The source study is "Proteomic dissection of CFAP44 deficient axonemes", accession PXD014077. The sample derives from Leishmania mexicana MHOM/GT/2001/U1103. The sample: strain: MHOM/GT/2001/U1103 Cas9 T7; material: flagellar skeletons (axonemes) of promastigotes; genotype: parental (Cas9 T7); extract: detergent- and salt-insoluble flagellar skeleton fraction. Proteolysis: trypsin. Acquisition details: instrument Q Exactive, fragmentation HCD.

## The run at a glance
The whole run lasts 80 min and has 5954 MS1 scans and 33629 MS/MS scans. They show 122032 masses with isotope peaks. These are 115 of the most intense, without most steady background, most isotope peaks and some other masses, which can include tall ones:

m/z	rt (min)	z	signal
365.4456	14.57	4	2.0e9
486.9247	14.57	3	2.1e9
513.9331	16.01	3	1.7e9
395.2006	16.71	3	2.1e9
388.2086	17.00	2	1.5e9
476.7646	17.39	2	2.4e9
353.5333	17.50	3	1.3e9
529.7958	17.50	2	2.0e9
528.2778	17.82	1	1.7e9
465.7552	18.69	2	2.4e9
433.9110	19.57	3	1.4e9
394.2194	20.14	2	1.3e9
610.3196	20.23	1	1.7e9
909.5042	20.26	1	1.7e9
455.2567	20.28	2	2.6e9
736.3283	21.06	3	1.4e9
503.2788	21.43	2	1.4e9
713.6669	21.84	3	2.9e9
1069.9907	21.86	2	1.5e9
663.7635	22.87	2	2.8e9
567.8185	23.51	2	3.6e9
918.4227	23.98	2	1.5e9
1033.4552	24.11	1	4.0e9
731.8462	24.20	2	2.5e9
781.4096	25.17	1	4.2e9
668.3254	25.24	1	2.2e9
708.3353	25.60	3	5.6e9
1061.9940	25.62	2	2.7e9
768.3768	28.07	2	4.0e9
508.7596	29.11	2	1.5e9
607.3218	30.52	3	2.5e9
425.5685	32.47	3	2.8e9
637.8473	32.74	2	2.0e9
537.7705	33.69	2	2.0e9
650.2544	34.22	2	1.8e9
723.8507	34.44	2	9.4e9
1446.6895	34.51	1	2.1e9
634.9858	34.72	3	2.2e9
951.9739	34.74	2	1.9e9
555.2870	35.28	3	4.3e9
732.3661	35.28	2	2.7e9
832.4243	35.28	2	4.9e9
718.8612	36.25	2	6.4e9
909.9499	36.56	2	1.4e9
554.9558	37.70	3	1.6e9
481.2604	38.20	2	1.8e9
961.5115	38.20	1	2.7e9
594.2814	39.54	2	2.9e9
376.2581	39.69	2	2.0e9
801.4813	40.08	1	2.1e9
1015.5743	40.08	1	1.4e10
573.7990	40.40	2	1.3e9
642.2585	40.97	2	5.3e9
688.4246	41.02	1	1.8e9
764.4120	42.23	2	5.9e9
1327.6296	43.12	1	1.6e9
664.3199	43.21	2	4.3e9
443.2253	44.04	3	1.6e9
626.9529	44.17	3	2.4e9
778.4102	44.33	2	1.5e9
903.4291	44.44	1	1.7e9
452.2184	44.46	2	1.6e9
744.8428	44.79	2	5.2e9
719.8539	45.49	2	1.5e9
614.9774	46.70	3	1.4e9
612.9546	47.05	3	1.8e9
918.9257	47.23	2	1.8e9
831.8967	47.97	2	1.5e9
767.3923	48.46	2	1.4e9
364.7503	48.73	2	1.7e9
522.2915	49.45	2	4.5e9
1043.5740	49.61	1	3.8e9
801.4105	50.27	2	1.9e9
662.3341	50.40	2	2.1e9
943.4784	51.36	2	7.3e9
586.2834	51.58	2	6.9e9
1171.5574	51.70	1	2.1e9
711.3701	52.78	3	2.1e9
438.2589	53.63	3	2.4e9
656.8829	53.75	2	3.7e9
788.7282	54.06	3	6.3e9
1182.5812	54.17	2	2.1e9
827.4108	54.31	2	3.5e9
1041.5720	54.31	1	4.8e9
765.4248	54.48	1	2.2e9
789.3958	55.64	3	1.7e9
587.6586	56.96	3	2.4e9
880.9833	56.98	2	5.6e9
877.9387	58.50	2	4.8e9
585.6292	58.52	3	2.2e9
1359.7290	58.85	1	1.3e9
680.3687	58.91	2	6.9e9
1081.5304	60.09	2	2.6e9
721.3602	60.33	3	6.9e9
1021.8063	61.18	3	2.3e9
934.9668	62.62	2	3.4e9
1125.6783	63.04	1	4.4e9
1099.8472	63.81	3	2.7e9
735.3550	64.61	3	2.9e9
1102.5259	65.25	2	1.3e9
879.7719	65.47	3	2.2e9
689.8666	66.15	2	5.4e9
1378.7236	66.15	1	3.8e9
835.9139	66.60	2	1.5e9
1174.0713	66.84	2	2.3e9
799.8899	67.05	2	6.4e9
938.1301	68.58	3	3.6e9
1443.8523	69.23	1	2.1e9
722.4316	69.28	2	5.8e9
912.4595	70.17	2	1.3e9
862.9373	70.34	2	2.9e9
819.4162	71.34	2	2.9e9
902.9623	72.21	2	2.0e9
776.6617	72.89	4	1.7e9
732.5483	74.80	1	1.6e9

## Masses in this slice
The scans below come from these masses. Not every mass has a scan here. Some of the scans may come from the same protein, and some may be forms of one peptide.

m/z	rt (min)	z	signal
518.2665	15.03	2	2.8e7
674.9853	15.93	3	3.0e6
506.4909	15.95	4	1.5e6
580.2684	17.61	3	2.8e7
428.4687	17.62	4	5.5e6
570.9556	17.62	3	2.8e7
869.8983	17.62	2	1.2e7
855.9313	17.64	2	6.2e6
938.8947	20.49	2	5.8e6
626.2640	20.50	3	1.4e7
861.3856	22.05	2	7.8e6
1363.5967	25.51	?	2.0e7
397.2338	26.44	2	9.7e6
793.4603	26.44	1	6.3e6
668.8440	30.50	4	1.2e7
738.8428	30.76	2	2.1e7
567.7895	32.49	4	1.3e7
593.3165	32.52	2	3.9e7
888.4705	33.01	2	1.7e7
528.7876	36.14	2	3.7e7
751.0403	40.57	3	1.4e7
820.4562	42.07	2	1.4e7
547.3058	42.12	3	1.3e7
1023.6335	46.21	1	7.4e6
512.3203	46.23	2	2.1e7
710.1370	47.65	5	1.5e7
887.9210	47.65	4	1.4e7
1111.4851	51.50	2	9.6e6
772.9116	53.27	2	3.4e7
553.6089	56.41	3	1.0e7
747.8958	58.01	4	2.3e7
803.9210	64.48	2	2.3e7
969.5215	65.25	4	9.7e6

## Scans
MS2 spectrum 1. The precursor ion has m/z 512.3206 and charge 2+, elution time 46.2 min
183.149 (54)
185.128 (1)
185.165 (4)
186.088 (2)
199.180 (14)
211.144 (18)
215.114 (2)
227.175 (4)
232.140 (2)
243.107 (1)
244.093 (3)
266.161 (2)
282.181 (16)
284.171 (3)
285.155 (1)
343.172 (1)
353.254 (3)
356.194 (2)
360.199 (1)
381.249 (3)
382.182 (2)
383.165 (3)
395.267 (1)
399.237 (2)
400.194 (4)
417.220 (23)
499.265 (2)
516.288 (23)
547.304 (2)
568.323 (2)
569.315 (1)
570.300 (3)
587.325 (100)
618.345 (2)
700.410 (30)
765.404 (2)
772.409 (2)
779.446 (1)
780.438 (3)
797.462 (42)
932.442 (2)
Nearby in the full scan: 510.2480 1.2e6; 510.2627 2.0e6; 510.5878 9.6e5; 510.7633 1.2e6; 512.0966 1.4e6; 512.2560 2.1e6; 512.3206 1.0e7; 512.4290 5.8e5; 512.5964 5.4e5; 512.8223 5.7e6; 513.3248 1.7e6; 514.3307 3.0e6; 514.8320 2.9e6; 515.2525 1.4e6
Interpretation: LLPIAVGQGR [very strong, 99%]
Source protein: Uncharacterized protein (LMXM_04_0690, E9AK52)
Ion assignments: 232.140 (y2+); 360.199 (y3+); 417.220 (y4+); 516.288 (y5+); 587.325 (y6+); 700.410 (y7+); 797.462 (y8+); 399.237 (y8++); 227.175 (b2+); 215.114 (y2-NH3+); 343.172 (y3-NH3+); 400.194 (y4-NH3+); 499.265 (y5-NH3+); 570.300 (y6-NH3+); 780.438 (y8-NH3+); 199.180 (a2+); 183.149 (int LP-CO); 185.128 (int IA); 186.088 (int GQ); 211.144 (int LP); 243.107 (int GQG); 282.181 (int PIA); 285.155 (int VGQ); 356.194 (int AVGQ); 381.249 (int PIAV); 395.267 (int LPIA)

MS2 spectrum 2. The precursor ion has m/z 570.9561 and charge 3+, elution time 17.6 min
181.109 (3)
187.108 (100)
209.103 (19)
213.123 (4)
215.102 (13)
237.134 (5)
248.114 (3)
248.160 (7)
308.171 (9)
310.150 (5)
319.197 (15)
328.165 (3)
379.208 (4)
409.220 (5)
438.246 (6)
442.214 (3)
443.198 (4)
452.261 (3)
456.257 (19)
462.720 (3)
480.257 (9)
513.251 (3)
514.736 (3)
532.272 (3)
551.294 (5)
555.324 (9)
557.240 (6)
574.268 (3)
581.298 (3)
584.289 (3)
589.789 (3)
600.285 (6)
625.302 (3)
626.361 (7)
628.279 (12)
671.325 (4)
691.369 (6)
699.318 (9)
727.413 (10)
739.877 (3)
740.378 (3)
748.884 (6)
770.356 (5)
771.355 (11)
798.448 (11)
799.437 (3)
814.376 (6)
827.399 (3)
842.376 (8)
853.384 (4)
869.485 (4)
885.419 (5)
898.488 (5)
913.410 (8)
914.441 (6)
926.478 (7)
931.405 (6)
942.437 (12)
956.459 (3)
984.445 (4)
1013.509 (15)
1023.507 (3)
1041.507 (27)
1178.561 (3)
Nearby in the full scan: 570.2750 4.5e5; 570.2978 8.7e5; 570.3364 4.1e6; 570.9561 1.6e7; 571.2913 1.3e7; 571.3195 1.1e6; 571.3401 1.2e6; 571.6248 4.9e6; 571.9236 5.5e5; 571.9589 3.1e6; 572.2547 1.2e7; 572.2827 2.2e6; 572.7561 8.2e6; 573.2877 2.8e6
Interpretation: DVDGNRNAAATAVHATK [very strong, 99%]
Source protein: Uncharacterized protein (LMXM_04_0690, E9AK52)
Ion assignments: 248.160 (y2+); 319.197 (y3+); 456.257 (y4+); 555.324 (y5+); 626.361 (y6+); 727.413 (y7+); 798.448 (y8+); 869.485 (y9+); 691.369 (y14++); 748.884 (y15++); 215.102 (b2+); 842.376 (b8+); 913.410 (b9+); 984.445 (b10+); 438.246 (y4-H2O+); 739.877 (y15-H2O++); 187.108 (a2+); 814.376 (a8+); 885.419 (a9+); 956.459 (a10+); 181.109 (int HA-CO); 209.103 (int HA); 237.134 (int VH); 308.171 (int AVH); 310.150 (int HAT); 379.208 (int AVHA); 409.220 (int TAVH); 442.214 (int GNRN); 443.198 (int DGNR); 740.378 (y15-H2O++ iso1)

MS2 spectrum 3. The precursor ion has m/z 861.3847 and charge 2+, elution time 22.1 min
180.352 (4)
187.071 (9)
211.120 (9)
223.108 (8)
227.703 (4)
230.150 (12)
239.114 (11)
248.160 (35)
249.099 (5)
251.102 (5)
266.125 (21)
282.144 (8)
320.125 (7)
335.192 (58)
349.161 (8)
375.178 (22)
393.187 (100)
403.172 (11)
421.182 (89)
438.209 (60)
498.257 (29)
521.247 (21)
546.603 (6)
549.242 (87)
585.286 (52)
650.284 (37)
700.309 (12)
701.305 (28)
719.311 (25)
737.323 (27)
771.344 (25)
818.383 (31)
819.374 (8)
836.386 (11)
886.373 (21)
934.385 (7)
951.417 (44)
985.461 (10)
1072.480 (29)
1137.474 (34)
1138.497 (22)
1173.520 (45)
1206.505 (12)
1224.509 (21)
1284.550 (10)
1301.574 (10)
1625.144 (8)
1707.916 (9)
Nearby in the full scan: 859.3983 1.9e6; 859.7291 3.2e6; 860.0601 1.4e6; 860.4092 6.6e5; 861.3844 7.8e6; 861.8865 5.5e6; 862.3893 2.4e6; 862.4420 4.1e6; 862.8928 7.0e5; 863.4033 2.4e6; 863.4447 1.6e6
Interpretation: [Gln->pyro-Glu]-QATHQTSVDADSYSTK [very strong, 99%]
Source protein: Uncharacterized protein (LMXM_04_0690, E9AK52)
Ion assignments: 248.160 (y2+); 335.192 (y3+); 498.257 (y4+); 585.286 (y5+); 700.309 (y6+); 771.344 (y7+); 886.373 (y8+); 985.461 (y9+); 1072.480 (y10+); 1173.520 (y11+); 1301.574 (y12+); 421.182 (b4+); 549.242 (b5+); 650.284 (b6+); 737.323 (b7+); 836.386 (b8+); 951.417 (b9+); 1137.474 (b11+); 1224.509 (b12+); 230.150 (y2-H2O+); 1284.550 (y12-NH3+); 403.172 (b4-H2O+); 719.311 (b7-H2O+); 818.383 (b8-H2O+); 819.374 (b8-NH3+); 934.385 (b9-NH3+); 1206.505 (b12-H2O+); 393.187 (a4+); 521.247 (a5+); 187.071 (int DA); 211.120 (int TH-CO); 223.108 (int SY-CO); 239.114 (int TH); 251.102 (int SY); 266.125 (int HQ); 438.209 (int ATHQ)

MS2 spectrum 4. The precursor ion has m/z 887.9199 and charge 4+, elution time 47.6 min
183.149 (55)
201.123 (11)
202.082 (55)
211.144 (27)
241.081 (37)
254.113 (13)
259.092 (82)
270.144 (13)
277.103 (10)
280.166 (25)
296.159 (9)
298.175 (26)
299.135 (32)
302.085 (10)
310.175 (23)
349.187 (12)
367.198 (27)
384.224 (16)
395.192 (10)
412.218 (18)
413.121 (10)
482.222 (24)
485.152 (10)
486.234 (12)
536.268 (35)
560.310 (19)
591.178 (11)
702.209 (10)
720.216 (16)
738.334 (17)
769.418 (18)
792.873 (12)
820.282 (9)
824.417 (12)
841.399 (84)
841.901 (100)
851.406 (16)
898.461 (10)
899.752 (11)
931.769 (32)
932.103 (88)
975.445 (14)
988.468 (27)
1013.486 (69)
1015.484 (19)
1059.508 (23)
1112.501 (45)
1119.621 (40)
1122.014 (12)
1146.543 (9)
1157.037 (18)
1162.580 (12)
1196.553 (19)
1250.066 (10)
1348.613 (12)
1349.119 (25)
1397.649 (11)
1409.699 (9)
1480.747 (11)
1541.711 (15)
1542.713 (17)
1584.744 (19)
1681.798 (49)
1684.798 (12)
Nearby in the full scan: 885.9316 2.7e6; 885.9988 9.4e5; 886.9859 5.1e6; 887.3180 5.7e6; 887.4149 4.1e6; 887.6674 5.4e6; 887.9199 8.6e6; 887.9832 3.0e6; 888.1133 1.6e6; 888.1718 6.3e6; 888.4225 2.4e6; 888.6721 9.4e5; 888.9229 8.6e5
Interpretation: SNPLSSPAPPTADATSYAHPPYQHAHLSDMVMR via the M+2 peak [strong, 90%]
Source protein: Uncharacterized protein (LMXM_04_0690, E9AK52)
Ion assignments: 536.268 (y4+); 738.334 (y6+); 851.406 (y7+); 988.468 (y8+); 1059.508 (y9+); 1196.553 (y10+); 1584.744 (y13+); 792.873 (y13++); 1681.798 (y14+); 841.399 (y14++); 931.769 (y25+++); 202.082 (b2+); 299.135 (b3+); 412.218 (b4+); 1348.613 (b26++); 1112.501 (y19-NH3++); 395.192 (b4-NH3+); 482.222 (b5-NH3+); 384.224 (a4+); 270.144 (int PTA); 280.166 (int PLS-H2O); 296.159 (int PPT); 298.175 (int PLS); 367.198 (int APPT); 486.234 (int PPYQ); 841.901 (y14++ iso1); 932.103 (y25+++ iso1); 1349.119 (b26++ iso1)

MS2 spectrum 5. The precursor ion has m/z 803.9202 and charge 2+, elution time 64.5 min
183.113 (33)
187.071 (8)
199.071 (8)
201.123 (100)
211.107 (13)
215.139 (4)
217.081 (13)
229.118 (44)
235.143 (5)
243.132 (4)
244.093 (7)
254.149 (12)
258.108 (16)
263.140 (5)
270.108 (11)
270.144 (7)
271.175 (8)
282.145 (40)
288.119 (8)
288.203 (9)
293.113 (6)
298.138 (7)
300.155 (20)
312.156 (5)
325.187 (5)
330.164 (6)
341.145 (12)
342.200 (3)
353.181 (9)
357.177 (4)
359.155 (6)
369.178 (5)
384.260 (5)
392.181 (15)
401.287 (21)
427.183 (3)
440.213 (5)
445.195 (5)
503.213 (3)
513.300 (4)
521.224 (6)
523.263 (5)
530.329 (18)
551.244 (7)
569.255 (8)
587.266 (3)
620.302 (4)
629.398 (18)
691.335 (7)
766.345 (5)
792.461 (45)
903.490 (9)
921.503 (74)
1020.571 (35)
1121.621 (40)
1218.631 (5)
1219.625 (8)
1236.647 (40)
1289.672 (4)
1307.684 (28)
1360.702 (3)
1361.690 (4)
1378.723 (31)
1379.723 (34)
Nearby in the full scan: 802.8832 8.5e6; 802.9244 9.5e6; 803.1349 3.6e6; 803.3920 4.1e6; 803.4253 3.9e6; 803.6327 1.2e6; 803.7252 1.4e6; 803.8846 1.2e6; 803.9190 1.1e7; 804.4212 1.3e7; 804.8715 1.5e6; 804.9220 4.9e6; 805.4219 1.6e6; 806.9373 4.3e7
Interpretation: EVAADTVEYVELLR [very strong, 99%]
Source protein: Uncharacterized protein (LMXM_04_0690, E9AK52)
Ion assignments: 288.203 (y2+); 401.287 (y3+); 530.329 (y4+); 629.398 (y5+); 792.461 (y6+); 921.503 (y7+); 1020.571 (y8+); 1121.621 (y9+); 1236.647 (y10+); 1307.684 (y11+); 1378.723 (y12+); 229.118 (b2+); 300.155 (b3+); 587.266 (b6+); 271.175 (y2-NH3+); 384.260 (y3-NH3+); 513.300 (y4-NH3+); 903.490 (y7-H2O+); 1218.631 (y10-H2O+); 1219.625 (y10-NH3+); 1289.672 (y11-H2O+); 1360.702 (y12-H2O+); 1361.690 (y12-NH3+); 211.107 (b2-H2O+); 282.145 (b3-H2O+); 353.181 (b4-H2O+); 569.255 (b6-H2O+); 201.123 (a2+); 187.071 (int AD); 199.071 (int DT-H2O); 215.139 (int EL-CO); 217.081 (int DT); 235.143 (int YV-CO); 243.132 (int EL); 258.108 (int AAD); 263.140 (int YV); 270.108 (int ADT-H2O); 288.119 (int ADT); 293.113 (int EY); 312.156 (int TVE-H2O); 330.164 (int TVE); 342.200 (int VEL); 357.177 (int VAAD); 359.155 (int AADT); 392.181 (int VEY); 445.195 (int DTVE); 521.224 (int EYVE); 1379.723 (y12+ iso1)

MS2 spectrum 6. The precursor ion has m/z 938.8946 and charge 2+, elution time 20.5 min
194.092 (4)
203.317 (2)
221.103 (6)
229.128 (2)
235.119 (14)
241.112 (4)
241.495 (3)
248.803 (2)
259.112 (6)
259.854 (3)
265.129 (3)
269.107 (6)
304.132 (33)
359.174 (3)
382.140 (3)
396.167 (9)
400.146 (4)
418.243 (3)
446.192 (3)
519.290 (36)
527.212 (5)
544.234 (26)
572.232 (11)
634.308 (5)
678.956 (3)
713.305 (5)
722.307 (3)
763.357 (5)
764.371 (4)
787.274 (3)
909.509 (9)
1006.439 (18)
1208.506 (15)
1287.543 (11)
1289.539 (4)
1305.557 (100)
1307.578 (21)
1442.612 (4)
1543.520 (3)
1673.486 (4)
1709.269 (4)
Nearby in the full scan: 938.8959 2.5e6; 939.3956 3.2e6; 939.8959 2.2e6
Interpretation: TAMMHPSDNEEDTTAAR [very strong, 99%]
Source protein: Uncharacterized protein (LMXM_04_0690, E9AK52)
Ion assignments: 418.243 (y4+); 519.290 (y5+); 634.308 (y6+); 763.357 (y7+); 1006.439 (y9+); 1208.506 (y11+); 1305.557 (y12+); 1442.612 (y13+); 304.132 (b3+); 572.232 (b5+); 229.128 (y2-NH3+); 1287.543 (y12-H2O+); 713.305 (y13-NH3++); 544.234 (a5+); 235.119 (int HP); 241.112 (int MH-CO); 269.107 (int MH); 400.146 (int MMH)

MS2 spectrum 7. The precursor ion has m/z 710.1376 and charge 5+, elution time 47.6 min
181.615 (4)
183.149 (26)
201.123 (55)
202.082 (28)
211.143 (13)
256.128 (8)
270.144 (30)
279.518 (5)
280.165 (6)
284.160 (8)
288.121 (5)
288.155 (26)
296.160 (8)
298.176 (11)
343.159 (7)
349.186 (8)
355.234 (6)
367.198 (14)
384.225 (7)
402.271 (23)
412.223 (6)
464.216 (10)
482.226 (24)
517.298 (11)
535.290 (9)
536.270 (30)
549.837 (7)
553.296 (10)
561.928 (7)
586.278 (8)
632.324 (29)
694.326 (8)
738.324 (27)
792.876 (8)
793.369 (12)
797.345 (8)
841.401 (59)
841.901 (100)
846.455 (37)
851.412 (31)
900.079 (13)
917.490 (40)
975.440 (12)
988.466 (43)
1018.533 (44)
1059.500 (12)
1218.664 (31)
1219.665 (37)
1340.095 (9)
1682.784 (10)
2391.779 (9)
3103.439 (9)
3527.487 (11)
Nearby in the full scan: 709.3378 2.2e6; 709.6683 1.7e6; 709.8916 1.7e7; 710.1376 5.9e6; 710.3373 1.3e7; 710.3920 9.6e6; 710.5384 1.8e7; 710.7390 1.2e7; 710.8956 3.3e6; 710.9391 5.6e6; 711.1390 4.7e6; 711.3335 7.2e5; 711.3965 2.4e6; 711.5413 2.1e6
Interpretation: SNPLSSPAPPTADATSYAHPPYQHAHLSDMVMR [strong, 90%]
Source protein: Uncharacterized protein (LMXM_04_0690, E9AK52)
Ion assignments: 536.270 (y4+); 738.324 (y6+); 988.466 (y8+); 1059.500 (y9+); 792.876 (y13++); 841.401 (y14++); 202.082 (b2+); 412.223 (b4+); 586.278 (b6+); 851.412 (b9+); 482.226 (b5-NH3+); 1340.095 (b26-NH3++); 384.225 (a4+); 256.128 (int SPA); 270.144 (int PTA); 280.165 (int PLS-H2O); 288.155 (int LSS); 296.160 (int PPT); 298.176 (int PLS); 343.159 (int SSPA); 367.198 (int APPT); 553.296 (int PLSSPA); 694.326 (int PPYQHA); 841.901 (y14++ iso1)

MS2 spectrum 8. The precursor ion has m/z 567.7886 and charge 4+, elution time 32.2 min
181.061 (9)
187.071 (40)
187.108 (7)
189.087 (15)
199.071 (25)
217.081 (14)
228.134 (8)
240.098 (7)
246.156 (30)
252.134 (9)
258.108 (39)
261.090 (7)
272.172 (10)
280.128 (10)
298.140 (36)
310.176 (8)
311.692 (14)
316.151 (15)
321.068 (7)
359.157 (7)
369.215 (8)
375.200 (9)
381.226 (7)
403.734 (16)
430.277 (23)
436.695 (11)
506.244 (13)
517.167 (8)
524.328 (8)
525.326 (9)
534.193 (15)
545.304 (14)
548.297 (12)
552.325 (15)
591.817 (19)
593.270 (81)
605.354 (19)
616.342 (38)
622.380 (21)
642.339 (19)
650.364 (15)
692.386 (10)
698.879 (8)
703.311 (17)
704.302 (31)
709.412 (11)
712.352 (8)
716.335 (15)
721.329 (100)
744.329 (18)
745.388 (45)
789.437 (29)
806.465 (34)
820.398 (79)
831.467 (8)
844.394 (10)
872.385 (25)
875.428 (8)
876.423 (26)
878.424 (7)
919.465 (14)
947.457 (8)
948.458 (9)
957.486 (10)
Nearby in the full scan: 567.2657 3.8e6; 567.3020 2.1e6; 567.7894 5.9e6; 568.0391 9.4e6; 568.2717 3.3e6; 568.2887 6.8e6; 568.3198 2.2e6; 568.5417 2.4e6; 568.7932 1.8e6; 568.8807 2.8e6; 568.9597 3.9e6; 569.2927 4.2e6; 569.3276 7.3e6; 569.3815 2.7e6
Interpretation: C[Carbamidomethyl]C[Carbamidomethyl]GRPLQLTSTSTPSPPRPR [very strong, 99%]
Source protein: Uncharacterized protein (LMXM_04_0690, E9AK52)
Ion assignments: 272.172 (y2+); 525.326 (y4+); 622.380 (y5+); 311.692 (y5++); 709.412 (y6+); 806.465 (y7+); 403.734 (y7++); 548.297 (y10++); 591.817 (y11++); 642.339 (y12++); 698.879 (y13++); 321.068 (b2+); 534.193 (b4+); 744.329 (b6+); 872.385 (b7+); 436.695 (b7++); 605.354 (y5-NH3+); 692.386 (y6-NH3+); 789.437 (y7-NH3+); 517.167 (b4-NH3+); 716.335 (a6+); 844.394 (a7+)
Probable co-eluting peptide: ESVVQSMEAR/2 at m/z 568.27, with 217.081 (b2+); 246.156 (y2+); 316.151 (b3+); 375.200 (y3+); 593.270 (y5+); 721.329 (y6+); 820.398 (y7+); 919.465 (y8+)

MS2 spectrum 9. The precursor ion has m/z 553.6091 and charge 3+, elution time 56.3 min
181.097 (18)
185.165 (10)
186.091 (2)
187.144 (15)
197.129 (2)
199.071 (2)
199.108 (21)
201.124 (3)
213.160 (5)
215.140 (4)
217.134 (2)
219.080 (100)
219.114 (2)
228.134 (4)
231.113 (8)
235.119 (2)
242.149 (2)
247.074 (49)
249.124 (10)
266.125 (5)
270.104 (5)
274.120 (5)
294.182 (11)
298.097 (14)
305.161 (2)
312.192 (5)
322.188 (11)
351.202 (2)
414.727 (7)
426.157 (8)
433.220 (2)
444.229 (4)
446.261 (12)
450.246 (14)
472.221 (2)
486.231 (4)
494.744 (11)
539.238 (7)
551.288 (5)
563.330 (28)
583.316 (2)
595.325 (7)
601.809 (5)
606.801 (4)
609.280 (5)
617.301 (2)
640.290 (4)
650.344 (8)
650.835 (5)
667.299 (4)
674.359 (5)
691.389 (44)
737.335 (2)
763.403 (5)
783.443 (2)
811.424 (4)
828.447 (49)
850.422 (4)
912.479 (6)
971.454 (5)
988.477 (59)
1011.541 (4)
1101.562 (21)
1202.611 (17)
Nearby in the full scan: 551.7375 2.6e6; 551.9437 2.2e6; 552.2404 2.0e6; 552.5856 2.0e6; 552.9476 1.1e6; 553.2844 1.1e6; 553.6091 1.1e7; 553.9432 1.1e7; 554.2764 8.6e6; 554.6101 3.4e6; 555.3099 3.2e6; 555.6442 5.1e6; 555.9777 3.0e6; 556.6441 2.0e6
Interpretation: DMLPTIC[Carbamidomethyl]HQLQFR [very strong, 99%]
Source protein: Uncharacterized protein (LMXM_04_0690, E9AK52)
Ion assignments: 322.188 (y2+); 450.246 (y3+); 563.330 (y4+); 691.389 (y5+); 828.447 (y6+); 414.727 (y6++); 988.477 (y7+); 494.744 (y7++); 1101.562 (y8+); 551.288 (y8++); 1202.611 (y9+); 601.809 (y9++); 247.074 (b2+); 305.161 (y2-NH3+); 433.220 (y3-NH3+); 674.359 (y5-NH3+); 811.424 (y6-NH3+); 971.454 (y7-NH3+); 486.231 (y7-NH3++); 219.080 (a2+); 181.097 (int PT-H2O); 187.144 (int TI-CO); 197.129 (int TI-H2O); 199.108 (int PT); 215.140 (int TI); 242.149 (int QL); 266.125 (int HQ); 270.104 (int C[Carbamidomethyl]H-CO); 274.120 (int IC[Carbamidomethyl]); 294.182 (int LPT-H2O); 298.097 (int C[Carbamidomethyl]H); 312.192 (int LPT); 426.157 (int C[Carbamidomethyl]HQ); 472.221 (int PTIC[Carbamidomethyl]); 539.238 (int IC[Carbamidomethyl]HQ); 609.280 (int PTIC[Carbamidomethyl]H)

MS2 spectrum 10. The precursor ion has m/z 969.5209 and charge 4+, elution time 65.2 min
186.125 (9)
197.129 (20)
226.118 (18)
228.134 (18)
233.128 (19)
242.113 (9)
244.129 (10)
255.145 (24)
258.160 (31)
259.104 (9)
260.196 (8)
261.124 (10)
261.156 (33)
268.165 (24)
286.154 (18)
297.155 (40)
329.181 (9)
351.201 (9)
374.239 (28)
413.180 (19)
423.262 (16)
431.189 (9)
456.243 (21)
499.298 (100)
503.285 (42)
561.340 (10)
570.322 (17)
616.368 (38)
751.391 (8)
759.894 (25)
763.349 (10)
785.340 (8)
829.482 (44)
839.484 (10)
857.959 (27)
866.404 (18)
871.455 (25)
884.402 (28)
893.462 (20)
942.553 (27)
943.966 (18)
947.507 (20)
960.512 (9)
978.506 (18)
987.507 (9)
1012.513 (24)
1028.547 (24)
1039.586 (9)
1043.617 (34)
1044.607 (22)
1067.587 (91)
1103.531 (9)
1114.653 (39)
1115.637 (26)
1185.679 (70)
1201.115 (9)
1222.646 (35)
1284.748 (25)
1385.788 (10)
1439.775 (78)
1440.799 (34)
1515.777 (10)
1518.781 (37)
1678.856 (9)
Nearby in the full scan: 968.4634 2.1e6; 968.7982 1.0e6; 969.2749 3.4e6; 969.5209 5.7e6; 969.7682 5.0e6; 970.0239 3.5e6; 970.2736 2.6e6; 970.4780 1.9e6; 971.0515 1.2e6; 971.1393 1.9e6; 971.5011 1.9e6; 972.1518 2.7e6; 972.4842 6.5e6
Interpretation: WVC[Carbamidomethyl]THTVKPLPAQPVATSVSGGGSATVAATLNVLELNK via the M+1 peak [very strong, 99%]
Source protein: Uncharacterized protein (LMXM_04_0690, E9AK52)
Ion assignments: 261.156 (y2+); 374.239 (y3+); 503.285 (y4+); 616.368 (y5+); 829.482 (y7+); 942.553 (y8+); 1043.617 (y9+); 1114.653 (y10+); 1185.679 (y11+); 1284.748 (y12+); 1385.788 (y13+); 286.154 (b2+); 785.340 (b6+); 884.402 (b7+); 1012.513 (b8+); 1222.646 (b10+); 1518.781 (b13+); 759.894 (b13++); 857.959 (b15++); 893.462 (b16++); 987.507 (b18++); 244.129 (y2-NH3+); 866.404 (b7-H2O+); 751.391 (b13-NH3++); 978.506 (b18-H2O++); 1028.547 (b19-NH3++); 1201.115 (b24-NH3++); 258.160 (a2+); 197.129 (int PV); 226.118 (int QP); 228.134 (int LN); 259.104 (int SGGG); 268.165 (int PVA); 297.155 (int PAQ); 329.181 (int TLN); 456.243 (int NVLE)

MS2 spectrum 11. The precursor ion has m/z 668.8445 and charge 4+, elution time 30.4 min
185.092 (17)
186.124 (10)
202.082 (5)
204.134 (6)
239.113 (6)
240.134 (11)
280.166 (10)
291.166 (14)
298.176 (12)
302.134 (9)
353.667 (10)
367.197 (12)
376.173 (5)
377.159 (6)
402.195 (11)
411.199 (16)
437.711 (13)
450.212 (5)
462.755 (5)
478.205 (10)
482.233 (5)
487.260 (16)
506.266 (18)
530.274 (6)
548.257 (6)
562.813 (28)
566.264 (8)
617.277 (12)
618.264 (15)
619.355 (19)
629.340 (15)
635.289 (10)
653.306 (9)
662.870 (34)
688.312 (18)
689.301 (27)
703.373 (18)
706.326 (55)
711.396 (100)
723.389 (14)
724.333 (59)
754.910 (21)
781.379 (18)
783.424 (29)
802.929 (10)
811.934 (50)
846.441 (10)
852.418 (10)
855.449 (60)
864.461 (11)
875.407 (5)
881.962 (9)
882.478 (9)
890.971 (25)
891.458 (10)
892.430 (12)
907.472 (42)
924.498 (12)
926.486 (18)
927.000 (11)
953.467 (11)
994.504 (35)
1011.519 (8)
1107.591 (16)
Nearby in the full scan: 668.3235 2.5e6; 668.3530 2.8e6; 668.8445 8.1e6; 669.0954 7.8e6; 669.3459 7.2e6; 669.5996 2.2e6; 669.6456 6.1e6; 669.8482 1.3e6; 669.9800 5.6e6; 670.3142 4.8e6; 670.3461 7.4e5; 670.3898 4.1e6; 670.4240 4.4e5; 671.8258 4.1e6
Interpretation: QQHTASAPAASGGSPSLLSPSPRPNTR [very strong, 99%]
Source protein: Uncharacterized protein (LMXM_04_0690, E9AK52)
Ion assignments: 487.260 (y4+); 924.498 (y8+); 462.755 (y8++); 1011.519 (y9+); 506.266 (y9++); 562.813 (y10++); 619.355 (y11++); 662.870 (y12++); 711.396 (y13++); 754.910 (y14++); 783.424 (y15++); 811.934 (y16++); 855.449 (y17++); 890.971 (y18++); 926.486 (y19++); 566.264 (b5+); 653.306 (b6+); 724.333 (b7+); 411.199 (b8++); 892.430 (b9+); 482.233 (b10++); 723.389 (y6-NH3+); 907.472 (y8-NH3+); 994.504 (y9-NH3+); 1107.591 (y10-NH3+); 802.929 (y16-H2O++); 846.441 (y17-H2O++); 881.962 (y18-H2O++); 239.113 (b2-H2O+); 376.173 (b3-H2O+); 377.159 (b3-NH3+); 478.205 (b4-NH3+); 548.257 (b5-H2O+); 635.289 (b6-H2O+); 706.326 (b7-H2O+); 353.667 (b7-H2O++); 402.195 (b8-H2O++); 875.407 (b9-NH3+); 437.711 (b9-H2O++); 617.277 (b14-H2O++); 891.458 (parent+++); 185.092 (int SP); 202.082 (int SGG); 240.134 (int APA); 280.166 (int PSL-H2O); 298.176 (int PSL)

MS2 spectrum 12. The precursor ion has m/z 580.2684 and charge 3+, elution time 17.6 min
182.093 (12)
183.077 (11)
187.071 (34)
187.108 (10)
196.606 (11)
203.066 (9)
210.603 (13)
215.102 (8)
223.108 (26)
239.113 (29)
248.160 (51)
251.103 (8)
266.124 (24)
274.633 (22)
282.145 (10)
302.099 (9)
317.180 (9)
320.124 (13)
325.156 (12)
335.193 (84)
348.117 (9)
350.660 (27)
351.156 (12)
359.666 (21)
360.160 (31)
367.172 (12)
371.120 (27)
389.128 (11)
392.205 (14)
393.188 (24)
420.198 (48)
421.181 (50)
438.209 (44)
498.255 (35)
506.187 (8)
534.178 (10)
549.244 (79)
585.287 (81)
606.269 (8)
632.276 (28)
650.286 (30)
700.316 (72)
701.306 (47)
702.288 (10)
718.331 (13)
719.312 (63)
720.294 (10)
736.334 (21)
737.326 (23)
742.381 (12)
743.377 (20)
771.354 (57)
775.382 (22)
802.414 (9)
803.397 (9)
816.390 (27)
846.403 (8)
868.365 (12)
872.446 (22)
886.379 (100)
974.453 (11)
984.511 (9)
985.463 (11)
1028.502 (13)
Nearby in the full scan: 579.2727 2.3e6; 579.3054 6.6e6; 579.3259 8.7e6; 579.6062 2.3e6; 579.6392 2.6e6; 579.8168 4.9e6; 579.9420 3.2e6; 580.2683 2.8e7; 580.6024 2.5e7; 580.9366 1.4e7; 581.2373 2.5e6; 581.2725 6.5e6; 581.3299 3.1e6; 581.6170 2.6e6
Compared with scan 3, the neutral mass is about 17.03 Da heavier. Recurring here: that scan's y2+, y3+, y4+, y5+, y6+, y7+ and y8+. Moved by the same mass: that scan's b4+ to 438.209.
Interpretation: QATHQTSVDADSYSTK [very strong, 99%]
Source protein: Uncharacterized protein (LMXM_04_0690, E9AK52)
Ion assignments: 248.160 (y2+); 335.193 (y3+); 498.255 (y4+); 585.287 (y5+); 700.316 (y6+); 350.660 (y6++); 771.354 (y7+); 886.379 (y8+); 438.209 (b4+); 317.180 (y3-H2O+); 868.365 (y8-H2O+); 182.093 (b2-H2O+); 183.077 (b2-NH3+); 420.198 (b4-H2O+); 421.181 (b4-NH3+); 210.603 (b4-H2O++); 549.244 (b5-NH3+); 274.633 (b5-H2O++); 650.286 (b6-NH3+); 325.156 (b6-H2O++); 736.334 (b7-H2O+); 737.326 (b7-NH3+); 187.071 (int DA); 187.108 (int SV); 203.066 (int DS); 215.102 (int VD); 223.108 (int SY-CO); 239.113 (int TH); 251.103 (int SY); 266.124 (int HQ); 302.099 (int DAD); 367.172 (int THQ); 389.128 (int DADS)

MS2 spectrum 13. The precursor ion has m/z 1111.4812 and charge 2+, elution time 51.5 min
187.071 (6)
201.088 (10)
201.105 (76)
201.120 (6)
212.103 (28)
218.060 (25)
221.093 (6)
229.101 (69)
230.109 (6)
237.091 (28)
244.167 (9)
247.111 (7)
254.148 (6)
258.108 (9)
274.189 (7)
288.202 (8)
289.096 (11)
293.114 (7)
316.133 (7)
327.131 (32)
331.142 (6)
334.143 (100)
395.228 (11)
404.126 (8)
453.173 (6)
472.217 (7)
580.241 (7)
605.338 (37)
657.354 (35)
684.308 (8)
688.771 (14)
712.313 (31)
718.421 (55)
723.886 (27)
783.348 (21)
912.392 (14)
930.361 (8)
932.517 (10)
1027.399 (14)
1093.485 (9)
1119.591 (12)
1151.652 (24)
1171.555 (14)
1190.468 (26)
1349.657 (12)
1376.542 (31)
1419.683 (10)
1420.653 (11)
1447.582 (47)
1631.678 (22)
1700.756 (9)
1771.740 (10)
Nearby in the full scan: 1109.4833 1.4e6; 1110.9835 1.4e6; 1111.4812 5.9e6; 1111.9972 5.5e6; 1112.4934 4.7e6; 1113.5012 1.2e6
Interpretation: C[Carbamidomethyl]GADPNDAADDADVDLPAYVR via the M+2 peak [strong, 85%]
Source protein: Uncharacterized protein (LMXM_04_0690, E9AK52)
Ion assignments: 274.189 (y2+); 605.338 (y5+); 718.421 (y6+); 932.517 (y8+); 1419.683 (y13+); 218.060 (b2+); 289.096 (b3+); 404.126 (b4+)

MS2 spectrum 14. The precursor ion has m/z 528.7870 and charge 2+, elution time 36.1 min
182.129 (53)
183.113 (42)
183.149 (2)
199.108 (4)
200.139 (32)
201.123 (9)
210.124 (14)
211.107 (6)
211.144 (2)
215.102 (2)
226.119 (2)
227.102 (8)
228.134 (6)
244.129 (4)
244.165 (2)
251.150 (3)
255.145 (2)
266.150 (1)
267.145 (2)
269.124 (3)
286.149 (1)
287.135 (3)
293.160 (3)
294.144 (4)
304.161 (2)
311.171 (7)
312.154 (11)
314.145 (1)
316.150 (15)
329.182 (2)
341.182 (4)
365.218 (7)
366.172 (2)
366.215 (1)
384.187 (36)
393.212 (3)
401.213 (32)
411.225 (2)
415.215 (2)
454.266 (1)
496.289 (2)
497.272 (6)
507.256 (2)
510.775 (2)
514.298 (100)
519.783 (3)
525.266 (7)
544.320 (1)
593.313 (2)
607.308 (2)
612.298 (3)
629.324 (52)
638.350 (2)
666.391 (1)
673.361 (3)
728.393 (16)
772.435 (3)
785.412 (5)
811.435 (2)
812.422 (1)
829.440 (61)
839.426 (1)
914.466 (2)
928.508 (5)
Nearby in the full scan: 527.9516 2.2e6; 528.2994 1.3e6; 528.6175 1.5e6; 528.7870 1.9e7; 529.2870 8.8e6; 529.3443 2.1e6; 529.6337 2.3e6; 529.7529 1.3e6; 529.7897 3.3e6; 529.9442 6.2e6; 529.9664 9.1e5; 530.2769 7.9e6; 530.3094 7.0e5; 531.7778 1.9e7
Interpretation: QVTVDLPER [very strong, 99%]
Source protein: Uncharacterized protein (LMXM_04_0690, E9AK52)
Ion assignments: 304.161 (y2+); 401.213 (y3+); 514.298 (y4+); 629.324 (y5+); 728.393 (y6+); 829.440 (y7+); 928.508 (y8+); 228.134 (b2+); 329.182 (b3+); 286.149 (y2-H2O+); 287.135 (y2-NH3+); 384.187 (y3-NH3+); 496.289 (y4-H2O+); 497.272 (y4-NH3+); 612.298 (y5-NH3+); 811.435 (y7-H2O+); 210.124 (b2-H2O+); 211.107 (b2-NH3+); 311.171 (b3-H2O+); 312.154 (b3-NH3+); 411.225 (b4-NH3+); 525.266 (b5-H2O+); 638.350 (b6-H2O+); 200.139 (a2+); 519.783 (parent-H2O++); 183.113 (int VT-H2O); 183.149 (int LP-CO); 199.108 (int PE-CO); 201.123 (int VT); 211.144 (int LP); 215.102 (int VD); 227.102 (int PE); 316.150 (int TVD); 415.215 (int VTVD)

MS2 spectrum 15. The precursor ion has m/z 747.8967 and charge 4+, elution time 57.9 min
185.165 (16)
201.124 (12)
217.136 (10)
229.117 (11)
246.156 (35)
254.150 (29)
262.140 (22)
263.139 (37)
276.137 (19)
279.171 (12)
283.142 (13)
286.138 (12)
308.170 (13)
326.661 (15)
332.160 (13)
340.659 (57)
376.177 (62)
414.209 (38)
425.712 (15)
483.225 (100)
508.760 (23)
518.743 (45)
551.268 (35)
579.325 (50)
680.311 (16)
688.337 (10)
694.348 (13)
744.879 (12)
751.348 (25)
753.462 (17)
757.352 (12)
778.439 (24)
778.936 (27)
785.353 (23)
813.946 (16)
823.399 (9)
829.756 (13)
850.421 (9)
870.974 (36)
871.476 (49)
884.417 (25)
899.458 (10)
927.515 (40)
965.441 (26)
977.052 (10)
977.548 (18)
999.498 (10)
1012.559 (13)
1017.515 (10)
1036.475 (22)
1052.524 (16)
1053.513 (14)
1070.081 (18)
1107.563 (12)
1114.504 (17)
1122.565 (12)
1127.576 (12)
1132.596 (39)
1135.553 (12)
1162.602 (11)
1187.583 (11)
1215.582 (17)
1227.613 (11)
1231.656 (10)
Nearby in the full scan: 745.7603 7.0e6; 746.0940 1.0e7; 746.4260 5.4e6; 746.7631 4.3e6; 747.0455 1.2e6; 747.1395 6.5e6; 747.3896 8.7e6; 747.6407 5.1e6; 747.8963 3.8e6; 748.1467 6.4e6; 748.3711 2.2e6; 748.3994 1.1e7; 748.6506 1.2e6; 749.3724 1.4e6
Interpretation: ARADHEAVDAVLNAPARVPVLEDQLYR [very strong, 99%]
Source protein: Uncharacterized protein (LMXM_04_0690, E9AK52)
Ion assignments: 579.325 (y4+); 694.348 (y5+); 823.399 (y6+); 1132.596 (y9+); 1231.656 (y10+); 778.439 (y13++); 813.946 (y14++); 870.974 (y15++); 927.515 (y16++); 977.052 (y17++); 1012.559 (y18++); 1070.081 (y19++); 414.209 (b4+); 551.268 (b5+); 276.137 (b5++); 680.311 (b6+); 340.659 (b6++); 751.348 (b7+); 376.177 (b7++); 850.421 (b8+); 425.712 (b8++); 965.441 (b9+); 483.225 (b9++); 1036.475 (b10+); 518.743 (b10++); 1135.553 (b11+); 283.142 (int NAP); 286.138 (int AVD); 778.936 (y13++ iso1); 871.476 (y15++ iso1); 977.548 (y17++ iso1)

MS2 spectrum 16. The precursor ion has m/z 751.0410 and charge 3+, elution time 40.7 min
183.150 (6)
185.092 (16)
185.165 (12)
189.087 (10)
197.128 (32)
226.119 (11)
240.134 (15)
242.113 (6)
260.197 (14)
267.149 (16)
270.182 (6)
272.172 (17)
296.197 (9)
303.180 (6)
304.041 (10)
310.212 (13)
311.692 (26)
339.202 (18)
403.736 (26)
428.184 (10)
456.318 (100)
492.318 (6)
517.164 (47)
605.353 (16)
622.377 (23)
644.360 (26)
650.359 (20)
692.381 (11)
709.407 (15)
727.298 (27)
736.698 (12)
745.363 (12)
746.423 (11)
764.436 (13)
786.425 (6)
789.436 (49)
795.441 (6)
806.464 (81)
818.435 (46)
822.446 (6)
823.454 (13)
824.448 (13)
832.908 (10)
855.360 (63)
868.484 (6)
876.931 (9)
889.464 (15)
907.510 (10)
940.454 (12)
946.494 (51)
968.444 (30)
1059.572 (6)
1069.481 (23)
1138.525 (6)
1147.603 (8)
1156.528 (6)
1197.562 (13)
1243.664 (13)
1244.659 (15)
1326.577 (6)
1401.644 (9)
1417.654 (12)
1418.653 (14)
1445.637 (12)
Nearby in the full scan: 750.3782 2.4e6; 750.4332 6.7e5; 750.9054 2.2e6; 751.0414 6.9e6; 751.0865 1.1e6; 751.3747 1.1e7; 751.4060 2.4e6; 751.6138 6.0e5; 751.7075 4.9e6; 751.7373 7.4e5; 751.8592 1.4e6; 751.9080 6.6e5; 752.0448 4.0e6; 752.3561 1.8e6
Against scan 8, this peptide measures about 17.02 Da lighter. The peaks in common include that scan's y2+, y5+, y5++, y6+, y7+ and y7++. Moved by the same mass, divided by the ion's charge: that scan's b2+ to 304.041, b4+ to 517.164, b6+ to 727.298, b7+ to 855.360, b7++ to 428.184.
Interpretation: C[Pyro-carbamidomethyl]C[Carbamidomethyl]GRPLQLTSTSTPSPPRPR [strong, 90%]
Source protein: Uncharacterized protein (LMXM_04_0690, E9AK52)
Ion assignments: 272.172 (y2+); 622.377 (y5+); 311.692 (y5++); 709.407 (y6+); 806.464 (y7+); 403.736 (y7++); 907.510 (y8+); 304.041 (b2+); 517.164 (b4+); 727.298 (b6+); 855.360 (b7+); 428.184 (b7++); 968.444 (b8+); 1069.481 (b9+); 1156.528 (b10+); 1445.637 (b13+); 605.353 (y5-NH3+); 303.180 (y5-NH3++); 692.381 (y6-NH3+); 789.436 (y7-NH3+); 1138.525 (b10-H2O+); 1326.577 (b12-H2O+); 940.454 (a8+); 1417.654 (a13+); 745.363 (parent-NH3+++); 185.092 (int PS); 189.087 (int TS); 339.202 (int PLQ); 1418.653 (a13+ iso1)

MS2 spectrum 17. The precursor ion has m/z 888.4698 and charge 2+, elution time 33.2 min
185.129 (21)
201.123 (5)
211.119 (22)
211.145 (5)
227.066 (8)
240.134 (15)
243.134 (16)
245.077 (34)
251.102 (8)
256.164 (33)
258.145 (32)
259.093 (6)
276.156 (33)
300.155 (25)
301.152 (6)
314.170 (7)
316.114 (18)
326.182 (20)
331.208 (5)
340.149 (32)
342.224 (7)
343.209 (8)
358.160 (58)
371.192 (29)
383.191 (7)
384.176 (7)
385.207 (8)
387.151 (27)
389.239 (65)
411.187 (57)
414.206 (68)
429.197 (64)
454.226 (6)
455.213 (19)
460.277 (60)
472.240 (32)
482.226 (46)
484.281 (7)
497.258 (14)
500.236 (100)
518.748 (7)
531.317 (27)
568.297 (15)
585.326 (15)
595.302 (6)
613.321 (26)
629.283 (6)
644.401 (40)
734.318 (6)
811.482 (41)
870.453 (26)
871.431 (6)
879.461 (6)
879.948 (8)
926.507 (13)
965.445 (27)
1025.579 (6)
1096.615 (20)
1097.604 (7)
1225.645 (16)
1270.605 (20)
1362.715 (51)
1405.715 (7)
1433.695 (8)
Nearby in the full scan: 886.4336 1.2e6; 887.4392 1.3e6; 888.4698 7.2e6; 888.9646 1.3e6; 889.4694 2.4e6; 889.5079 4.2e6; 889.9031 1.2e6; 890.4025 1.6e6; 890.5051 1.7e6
Against scan 15, the neutral mass is about 1212.63 Da lighter. Recurring here: that scan's b4+, b9+ and b10++.
Interpretation: ARADHEAVDAVLNAPAR [strong, 90%]
Source protein: Uncharacterized protein (LMXM_04_0690, E9AK52)
Ion assignments: 343.209 (y3+); 811.482 (y8+); 926.507 (y9+); 1025.579 (y10+); 1096.615 (y11+); 1225.645 (y12+); 613.321 (y12++); 1362.715 (y13+); 414.206 (b4+); 965.445 (b9+); 518.748 (b10++); 1433.695 (b14+); 326.182 (y3-NH3+); 211.119 (b2-NH3+); 734.318 (b7-NH3+); 1405.715 (a14+); 879.461 (parent-H2O++); 879.948 (parent-NH3++); 240.134 (int APA); 300.155 (int EAV); 385.207 (int VDAV)

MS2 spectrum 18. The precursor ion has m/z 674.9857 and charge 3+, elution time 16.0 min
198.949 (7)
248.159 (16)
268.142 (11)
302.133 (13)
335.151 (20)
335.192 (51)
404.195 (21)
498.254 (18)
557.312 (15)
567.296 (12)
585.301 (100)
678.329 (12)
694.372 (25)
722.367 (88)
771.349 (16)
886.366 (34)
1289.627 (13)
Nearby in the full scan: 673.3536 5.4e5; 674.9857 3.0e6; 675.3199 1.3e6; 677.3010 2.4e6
Compared with scan 12, the neutral mass is about 284.15 Da heavier. Recurring here: that scan's y2+, y3+, y4+ and y7+. Moved by the same mass: scan 12's b4+ to 722.367 (b6+ here).
Interpretation: QRQATHQTSVDADSYSTK [strong, 90%]
Source protein: Uncharacterized protein (LMXM_04_0690, E9AK52)
Ion assignments: 248.159 (y2+); 335.192 (y3+); 498.254 (y4+); 771.349 (y7+); 722.367 (b6+); 268.142 (b2-NH3+); 567.296 (b5-H2O+); 694.372 (a6+); 302.133 (int SVD)

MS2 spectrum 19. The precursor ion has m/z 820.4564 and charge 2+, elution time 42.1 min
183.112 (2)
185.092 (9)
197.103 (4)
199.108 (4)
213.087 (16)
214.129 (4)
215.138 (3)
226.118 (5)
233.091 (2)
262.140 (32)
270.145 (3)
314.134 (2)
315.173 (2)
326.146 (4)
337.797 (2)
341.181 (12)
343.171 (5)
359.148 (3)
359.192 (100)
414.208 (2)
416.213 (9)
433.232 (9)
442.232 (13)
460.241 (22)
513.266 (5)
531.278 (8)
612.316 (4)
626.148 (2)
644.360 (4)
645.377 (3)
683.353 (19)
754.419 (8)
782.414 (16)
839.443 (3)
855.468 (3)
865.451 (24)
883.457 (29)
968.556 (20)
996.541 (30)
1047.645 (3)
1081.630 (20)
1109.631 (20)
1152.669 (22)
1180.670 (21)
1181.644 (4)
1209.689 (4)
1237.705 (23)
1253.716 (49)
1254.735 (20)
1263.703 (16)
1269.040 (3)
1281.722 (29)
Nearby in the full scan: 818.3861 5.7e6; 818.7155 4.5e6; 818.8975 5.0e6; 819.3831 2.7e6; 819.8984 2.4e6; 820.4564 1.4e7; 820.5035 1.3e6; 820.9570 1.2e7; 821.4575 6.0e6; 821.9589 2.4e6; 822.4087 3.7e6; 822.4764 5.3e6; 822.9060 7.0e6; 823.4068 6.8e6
Interpretation: GREAPTAVTILATPDK [very strong, 99%]
Source protein: Uncharacterized protein (LMXM_04_0690, E9AK52)
Ion assignments: 262.140 (y2+); 359.192 (y3+); 460.241 (y4+); 531.278 (y5+); 644.360 (y6+); 214.129 (b2+); 343.171 (b3+); 414.208 (b4+); 612.316 (b6+); 683.353 (b7+); 782.414 (b8+); 883.457 (b9+); 442.232 (b9++); 996.541 (b10+); 1109.631 (b11+); 1180.670 (b12+); 1281.722 (b13+); 341.181 (y3-H2O+); 513.266 (y5-H2O+); 1209.689 (y12-NH3+); 197.103 (b2-NH3+); 326.146 (b3-NH3+); 865.451 (b9-H2O+); 433.232 (b9-H2O++); 1263.703 (b13-H2O+); 315.173 (a3+); 754.419 (a8+); 855.468 (a9+); 968.556 (a10+); 1081.630 (a11+); 1152.669 (a12+); 1253.716 (a13+); 185.092 (int PD-CO); 199.108 (int PT); 213.087 (int PD); 215.138 (int TI); 270.145 (int APT); 314.134 (int TPD)

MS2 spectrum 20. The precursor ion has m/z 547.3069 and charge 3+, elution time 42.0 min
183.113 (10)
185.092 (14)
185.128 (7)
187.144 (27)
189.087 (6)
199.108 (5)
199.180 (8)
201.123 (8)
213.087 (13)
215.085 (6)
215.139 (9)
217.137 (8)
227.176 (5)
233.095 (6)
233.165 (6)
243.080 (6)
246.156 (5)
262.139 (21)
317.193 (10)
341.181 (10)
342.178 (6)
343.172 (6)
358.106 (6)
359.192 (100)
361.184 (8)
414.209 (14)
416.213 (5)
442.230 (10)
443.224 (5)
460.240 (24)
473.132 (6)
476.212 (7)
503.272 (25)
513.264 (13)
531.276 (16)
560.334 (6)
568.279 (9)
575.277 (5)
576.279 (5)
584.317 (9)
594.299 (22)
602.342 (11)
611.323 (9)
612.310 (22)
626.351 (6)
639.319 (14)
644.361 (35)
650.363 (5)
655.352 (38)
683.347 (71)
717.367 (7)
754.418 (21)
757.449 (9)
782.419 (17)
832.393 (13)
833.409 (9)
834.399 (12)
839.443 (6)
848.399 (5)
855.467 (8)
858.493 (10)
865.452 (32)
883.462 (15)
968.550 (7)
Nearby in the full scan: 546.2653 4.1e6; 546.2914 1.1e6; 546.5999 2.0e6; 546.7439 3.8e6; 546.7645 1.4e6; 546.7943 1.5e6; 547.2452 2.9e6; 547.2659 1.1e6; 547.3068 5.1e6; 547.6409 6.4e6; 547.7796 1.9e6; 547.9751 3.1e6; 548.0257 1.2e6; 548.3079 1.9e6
The same neutral mass as scan 19, at another charge and at about the same time. The peaks in common include that scan's b8+, b9+, b9++, y2+, y3+, y4+, y5+ and y6+.
Interpretation: GREAPTAVTILATPDK [very strong, 99%]
Source protein: Uncharacterized protein (LMXM_04_0690, E9AK52)
Ion assignments: 262.139 (y2+); 359.192 (y3+); 460.240 (y4+); 531.276 (y5+); 644.361 (y6+); 757.449 (y7+); 858.493 (y8+); 343.172 (b3+); 414.209 (b4+); 612.310 (b6+); 683.347 (b7+); 342.178 (b7++); 782.419 (b8+); 883.462 (b9+); 442.230 (b9++); 341.181 (y3-H2O+); 513.264 (y5-H2O+); 626.351 (y6-H2O+); 594.299 (b6-H2O+); 865.452 (b9-H2O+); 584.317 (a6+); 655.352 (a7+); 754.418 (a8+); 855.467 (a9+); 183.113 (int VT-H2O); 185.092 (int PD-CO); 185.128 (int LA); 187.144 (int TI-CO); 199.108 (int PT); 199.180 (int IL-CO); 201.123 (int VT); 213.087 (int PD); 215.139 (int TI); 227.176 (int IL)

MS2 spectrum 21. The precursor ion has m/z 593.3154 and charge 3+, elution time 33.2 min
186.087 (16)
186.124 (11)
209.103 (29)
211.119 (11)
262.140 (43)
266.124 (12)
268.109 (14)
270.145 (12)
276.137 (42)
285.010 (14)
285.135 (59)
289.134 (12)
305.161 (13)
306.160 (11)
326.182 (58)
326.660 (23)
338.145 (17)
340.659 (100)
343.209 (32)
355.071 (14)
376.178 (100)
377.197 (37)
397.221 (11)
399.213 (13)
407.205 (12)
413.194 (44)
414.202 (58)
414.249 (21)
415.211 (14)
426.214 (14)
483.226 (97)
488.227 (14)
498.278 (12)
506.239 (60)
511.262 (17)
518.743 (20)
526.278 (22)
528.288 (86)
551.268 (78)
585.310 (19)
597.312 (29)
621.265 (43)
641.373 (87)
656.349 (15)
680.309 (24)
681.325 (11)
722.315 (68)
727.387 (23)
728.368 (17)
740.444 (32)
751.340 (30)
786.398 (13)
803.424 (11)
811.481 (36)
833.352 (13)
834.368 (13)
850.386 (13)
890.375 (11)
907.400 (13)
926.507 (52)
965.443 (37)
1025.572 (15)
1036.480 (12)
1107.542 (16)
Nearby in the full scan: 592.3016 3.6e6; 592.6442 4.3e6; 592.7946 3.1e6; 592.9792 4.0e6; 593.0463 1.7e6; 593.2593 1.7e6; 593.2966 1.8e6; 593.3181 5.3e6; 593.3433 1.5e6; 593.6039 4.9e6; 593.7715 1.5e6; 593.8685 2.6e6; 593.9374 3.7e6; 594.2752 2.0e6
Interpretation: ARADHEAVDAVLNAPAR via the M+2 peak [very strong, 99%]
Source protein: Uncharacterized protein (LMXM_04_0690, E9AK52)
Ion assignments: 343.209 (y3+); 414.249 (y4+); 528.288 (y5+); 641.373 (y6+); 740.444 (y7+); 811.481 (y8+); 926.507 (y9+); 1025.572 (y10+); 551.268 (b5+); 276.137 (b5++); 680.309 (b6+); 340.659 (b6++); 751.340 (b7+); 376.178 (b7++); 965.443 (b9+); 483.226 (b9++); 1036.480 (b10+); 518.743 (b10++); 326.182 (y3-NH3+); 397.221 (y4-NH3+); 511.262 (y5-NH3+); 211.119 (b2-NH3+); 186.087 (int NA); 338.145 (int HEA)

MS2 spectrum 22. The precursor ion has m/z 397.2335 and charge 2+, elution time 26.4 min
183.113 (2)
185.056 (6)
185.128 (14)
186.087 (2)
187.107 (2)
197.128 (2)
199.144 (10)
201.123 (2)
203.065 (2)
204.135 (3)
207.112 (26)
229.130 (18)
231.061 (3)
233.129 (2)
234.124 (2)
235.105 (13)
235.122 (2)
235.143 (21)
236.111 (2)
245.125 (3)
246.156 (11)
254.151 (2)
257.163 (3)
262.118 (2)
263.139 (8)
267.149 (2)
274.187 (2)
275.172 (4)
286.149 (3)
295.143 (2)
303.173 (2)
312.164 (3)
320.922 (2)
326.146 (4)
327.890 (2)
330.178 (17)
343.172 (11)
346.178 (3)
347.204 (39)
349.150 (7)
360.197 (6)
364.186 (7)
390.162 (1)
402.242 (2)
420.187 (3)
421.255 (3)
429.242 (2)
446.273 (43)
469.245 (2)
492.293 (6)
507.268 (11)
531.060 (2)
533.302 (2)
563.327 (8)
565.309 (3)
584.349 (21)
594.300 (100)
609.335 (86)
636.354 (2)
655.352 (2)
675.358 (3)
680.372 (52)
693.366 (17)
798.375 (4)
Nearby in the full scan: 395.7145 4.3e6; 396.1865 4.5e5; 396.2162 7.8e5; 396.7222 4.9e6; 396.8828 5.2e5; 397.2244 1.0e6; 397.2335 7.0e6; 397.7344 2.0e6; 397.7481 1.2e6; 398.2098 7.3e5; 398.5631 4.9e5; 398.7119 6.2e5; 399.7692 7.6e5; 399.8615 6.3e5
Interpretation: LAYVTAR [very strong, 99%]
Source protein: Uncharacterized protein (LMXM_04_0690, E9AK52)
Ion assignments: 246.156 (y2+); 347.204 (y3+); 446.273 (y4+); 609.335 (y5+); 680.372 (y6+); 185.128 (b2+); 229.130 (y2-NH3+); 330.178 (b3-H2O+); 183.113 (int VT-H2O); 201.123 (int VT); 235.143 (int YV-CO); 263.139 (int YV); 346.178 (int YVT-H2O); 364.186 (int YVT)

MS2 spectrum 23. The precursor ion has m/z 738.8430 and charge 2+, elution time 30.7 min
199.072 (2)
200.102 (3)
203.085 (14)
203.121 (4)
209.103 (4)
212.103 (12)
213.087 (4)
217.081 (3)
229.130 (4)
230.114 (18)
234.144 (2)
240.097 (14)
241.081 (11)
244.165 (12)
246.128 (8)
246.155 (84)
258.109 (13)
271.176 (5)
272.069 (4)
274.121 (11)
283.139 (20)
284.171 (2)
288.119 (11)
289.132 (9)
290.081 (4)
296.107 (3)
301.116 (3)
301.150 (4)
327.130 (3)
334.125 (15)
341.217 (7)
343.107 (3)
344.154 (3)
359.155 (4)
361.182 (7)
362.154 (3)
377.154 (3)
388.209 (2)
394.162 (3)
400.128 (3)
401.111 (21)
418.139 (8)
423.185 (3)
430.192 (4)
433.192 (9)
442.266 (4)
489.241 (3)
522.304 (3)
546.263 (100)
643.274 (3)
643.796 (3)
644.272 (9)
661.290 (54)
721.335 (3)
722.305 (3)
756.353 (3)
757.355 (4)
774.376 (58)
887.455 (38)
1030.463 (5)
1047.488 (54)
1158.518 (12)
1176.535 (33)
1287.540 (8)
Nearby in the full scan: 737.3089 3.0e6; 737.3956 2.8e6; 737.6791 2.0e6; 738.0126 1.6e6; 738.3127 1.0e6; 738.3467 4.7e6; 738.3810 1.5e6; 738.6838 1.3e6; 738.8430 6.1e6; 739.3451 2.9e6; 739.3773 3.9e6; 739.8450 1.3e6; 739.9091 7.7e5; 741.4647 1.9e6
Interpretation: ATQEC[Carbamidomethyl]LLDGQDAR [very strong, 99%]
Source protein: Uncharacterized protein (LMXM_04_0690, E9AK52)
Ion assignments: 246.155 (y2+); 361.182 (y3+); 489.241 (y4+); 546.263 (y5+); 661.290 (y6+); 774.376 (y7+); 887.455 (y8+); 1047.488 (y9+); 1176.535 (y10+); 301.150 (b3+); 430.192 (b4+); 229.130 (y2-NH3+); 344.154 (y3-NH3+); 643.274 (y6-H2O+); 757.355 (y7-NH3+); 1030.463 (y9-NH3+); 1158.518 (y10-H2O+); 643.796 (y11-H2O++); 283.139 (b3-H2O+); 212.103 (int TQ-H2O); 230.114 (int TQ); 240.097 (int QE-H2O); 246.128 (int C[Carbamidomethyl]L-CO); 258.109 (int QE); 272.069 (int EC[Carbamidomethyl]-H2O); 274.121 (int C[Carbamidomethyl]L); 290.081 (int EC[Carbamidomethyl]); 301.116 (int DGQ); 359.155 (int TQE); 400.128 (int QEC[Carbamidomethyl]-H2O); 418.139 (int QEC[Carbamidomethyl])

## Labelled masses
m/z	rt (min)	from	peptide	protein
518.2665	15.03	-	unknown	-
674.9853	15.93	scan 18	QRQATHQTSVDADSYSTK	Uncharacterized protein (E9AK52)
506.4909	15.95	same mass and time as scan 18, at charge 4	QRQATHQTSVDADSYSTK	Uncharacterized protein (E9AK52)
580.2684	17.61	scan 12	QATHQTSVDADSYSTK	Uncharacterized protein (E9AK52)
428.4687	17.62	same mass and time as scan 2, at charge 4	DVDGNRNAAATAVHATK	Uncharacterized protein (E9AK52)
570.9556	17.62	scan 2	DVDGNRNAAATAVHATK	Uncharacterized protein (E9AK52)
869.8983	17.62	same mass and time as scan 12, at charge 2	QATHQTSVDADSYSTK	Uncharacterized protein (E9AK52)
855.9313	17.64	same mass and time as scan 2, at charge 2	DVDGNRNAAATAVHATK	Uncharacterized protein (E9AK52)
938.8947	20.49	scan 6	TAMMHPSDNEEDTTAAR	Uncharacterized protein (E9AK52)
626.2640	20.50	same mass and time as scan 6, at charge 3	TAMMHPSDNEEDTTAAR	Uncharacterized protein (E9AK52)
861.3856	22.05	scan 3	[Gln->pyro-Glu]-QATHQTSVDADSYSTK	Uncharacterized protein (E9AK52)
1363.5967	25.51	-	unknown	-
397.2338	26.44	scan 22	LAYVTAR	Uncharacterized protein (E9AK52)
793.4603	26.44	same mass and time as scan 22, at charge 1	LAYVTAR	Uncharacterized protein (E9AK52)
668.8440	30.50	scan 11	QQHTASAPAASGGSPSLLSPSPRPNTR	Uncharacterized protein (E9AK52)
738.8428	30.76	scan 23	ATQEC[Carbamidomethyl]LLDGQDAR	Uncharacterized protein (E9AK52)
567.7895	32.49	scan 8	C[Carbamidomethyl]C[Carbamidomethyl]GRPLQLTSTSTPSPPRPR	Uncharacterized protein (E9AK52)
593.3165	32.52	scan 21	ARADHEAVDAVLNAPAR via the M+2 peak	Uncharacterized protein (E9AK52)
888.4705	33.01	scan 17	ARADHEAVDAVLNAPAR	Uncharacterized protein (E9AK52)
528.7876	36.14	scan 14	QVTVDLPER	Uncharacterized protein (E9AK52)
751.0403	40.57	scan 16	C[Pyro-carbamidomethyl]C[Carbamidomethyl]GRPLQLTSTSTPSPPRPR	Uncharacterized protein (E9AK52)
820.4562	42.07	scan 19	GREAPTAVTILATPDK	Uncharacterized protein (E9AK52)
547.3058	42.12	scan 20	GREAPTAVTILATPDK	Uncharacterized protein (E9AK52)
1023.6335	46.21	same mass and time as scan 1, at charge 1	LLPIAVGQGR	Uncharacterized protein (E9AK52)
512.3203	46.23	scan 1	LLPIAVGQGR	Uncharacterized protein (E9AK52)
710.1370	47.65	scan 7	SNPLSSPAPPTADATSYAHPPYQHAHLSDMVMR	Uncharacterized protein (E9AK52)
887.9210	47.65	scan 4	SNPLSSPAPPTADATSYAHPPYQHAHLSDMVMR via the M+2 peak	Uncharacterized protein (E9AK52)
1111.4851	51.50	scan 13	C[Carbamidomethyl]GADPNDAADDADVDLPAYVR via the M+2 peak	Uncharacterized protein (E9AK52)
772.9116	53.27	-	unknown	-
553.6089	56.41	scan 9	DMLPTIC[Carbamidomethyl]HQLQFR	Uncharacterized protein (E9AK52)
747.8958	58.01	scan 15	ARADHEAVDAVLNAPARVPVLEDQLYR	Uncharacterized protein (E9AK52)
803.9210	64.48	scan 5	EVAADTVEYVELLR	Uncharacterized protein (E9AK52)
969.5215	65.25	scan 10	WVC[Carbamidomethyl]THTVKPLPAQPVATSVSGGGSATVAATLNVLELNK via the M+1 peak	Uncharacterized protein (E9AK52)

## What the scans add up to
- Scans 1, 2, 3, 4, 5, 6, 7, 8, 9, 10, 11, 12, 13, 14, 15, 16, 17, 18, 19, 20, 21, 22 and 23: 18 peptides of Uncharacterized protein (LMXM_04_0690, E9AK52). These scans cover residues 17-33, 112-185, 189-205, 225-251, 295-308, 318-338, 484-530, 547-600, 617-625, 653-665 and 686-692 of its 746 residues.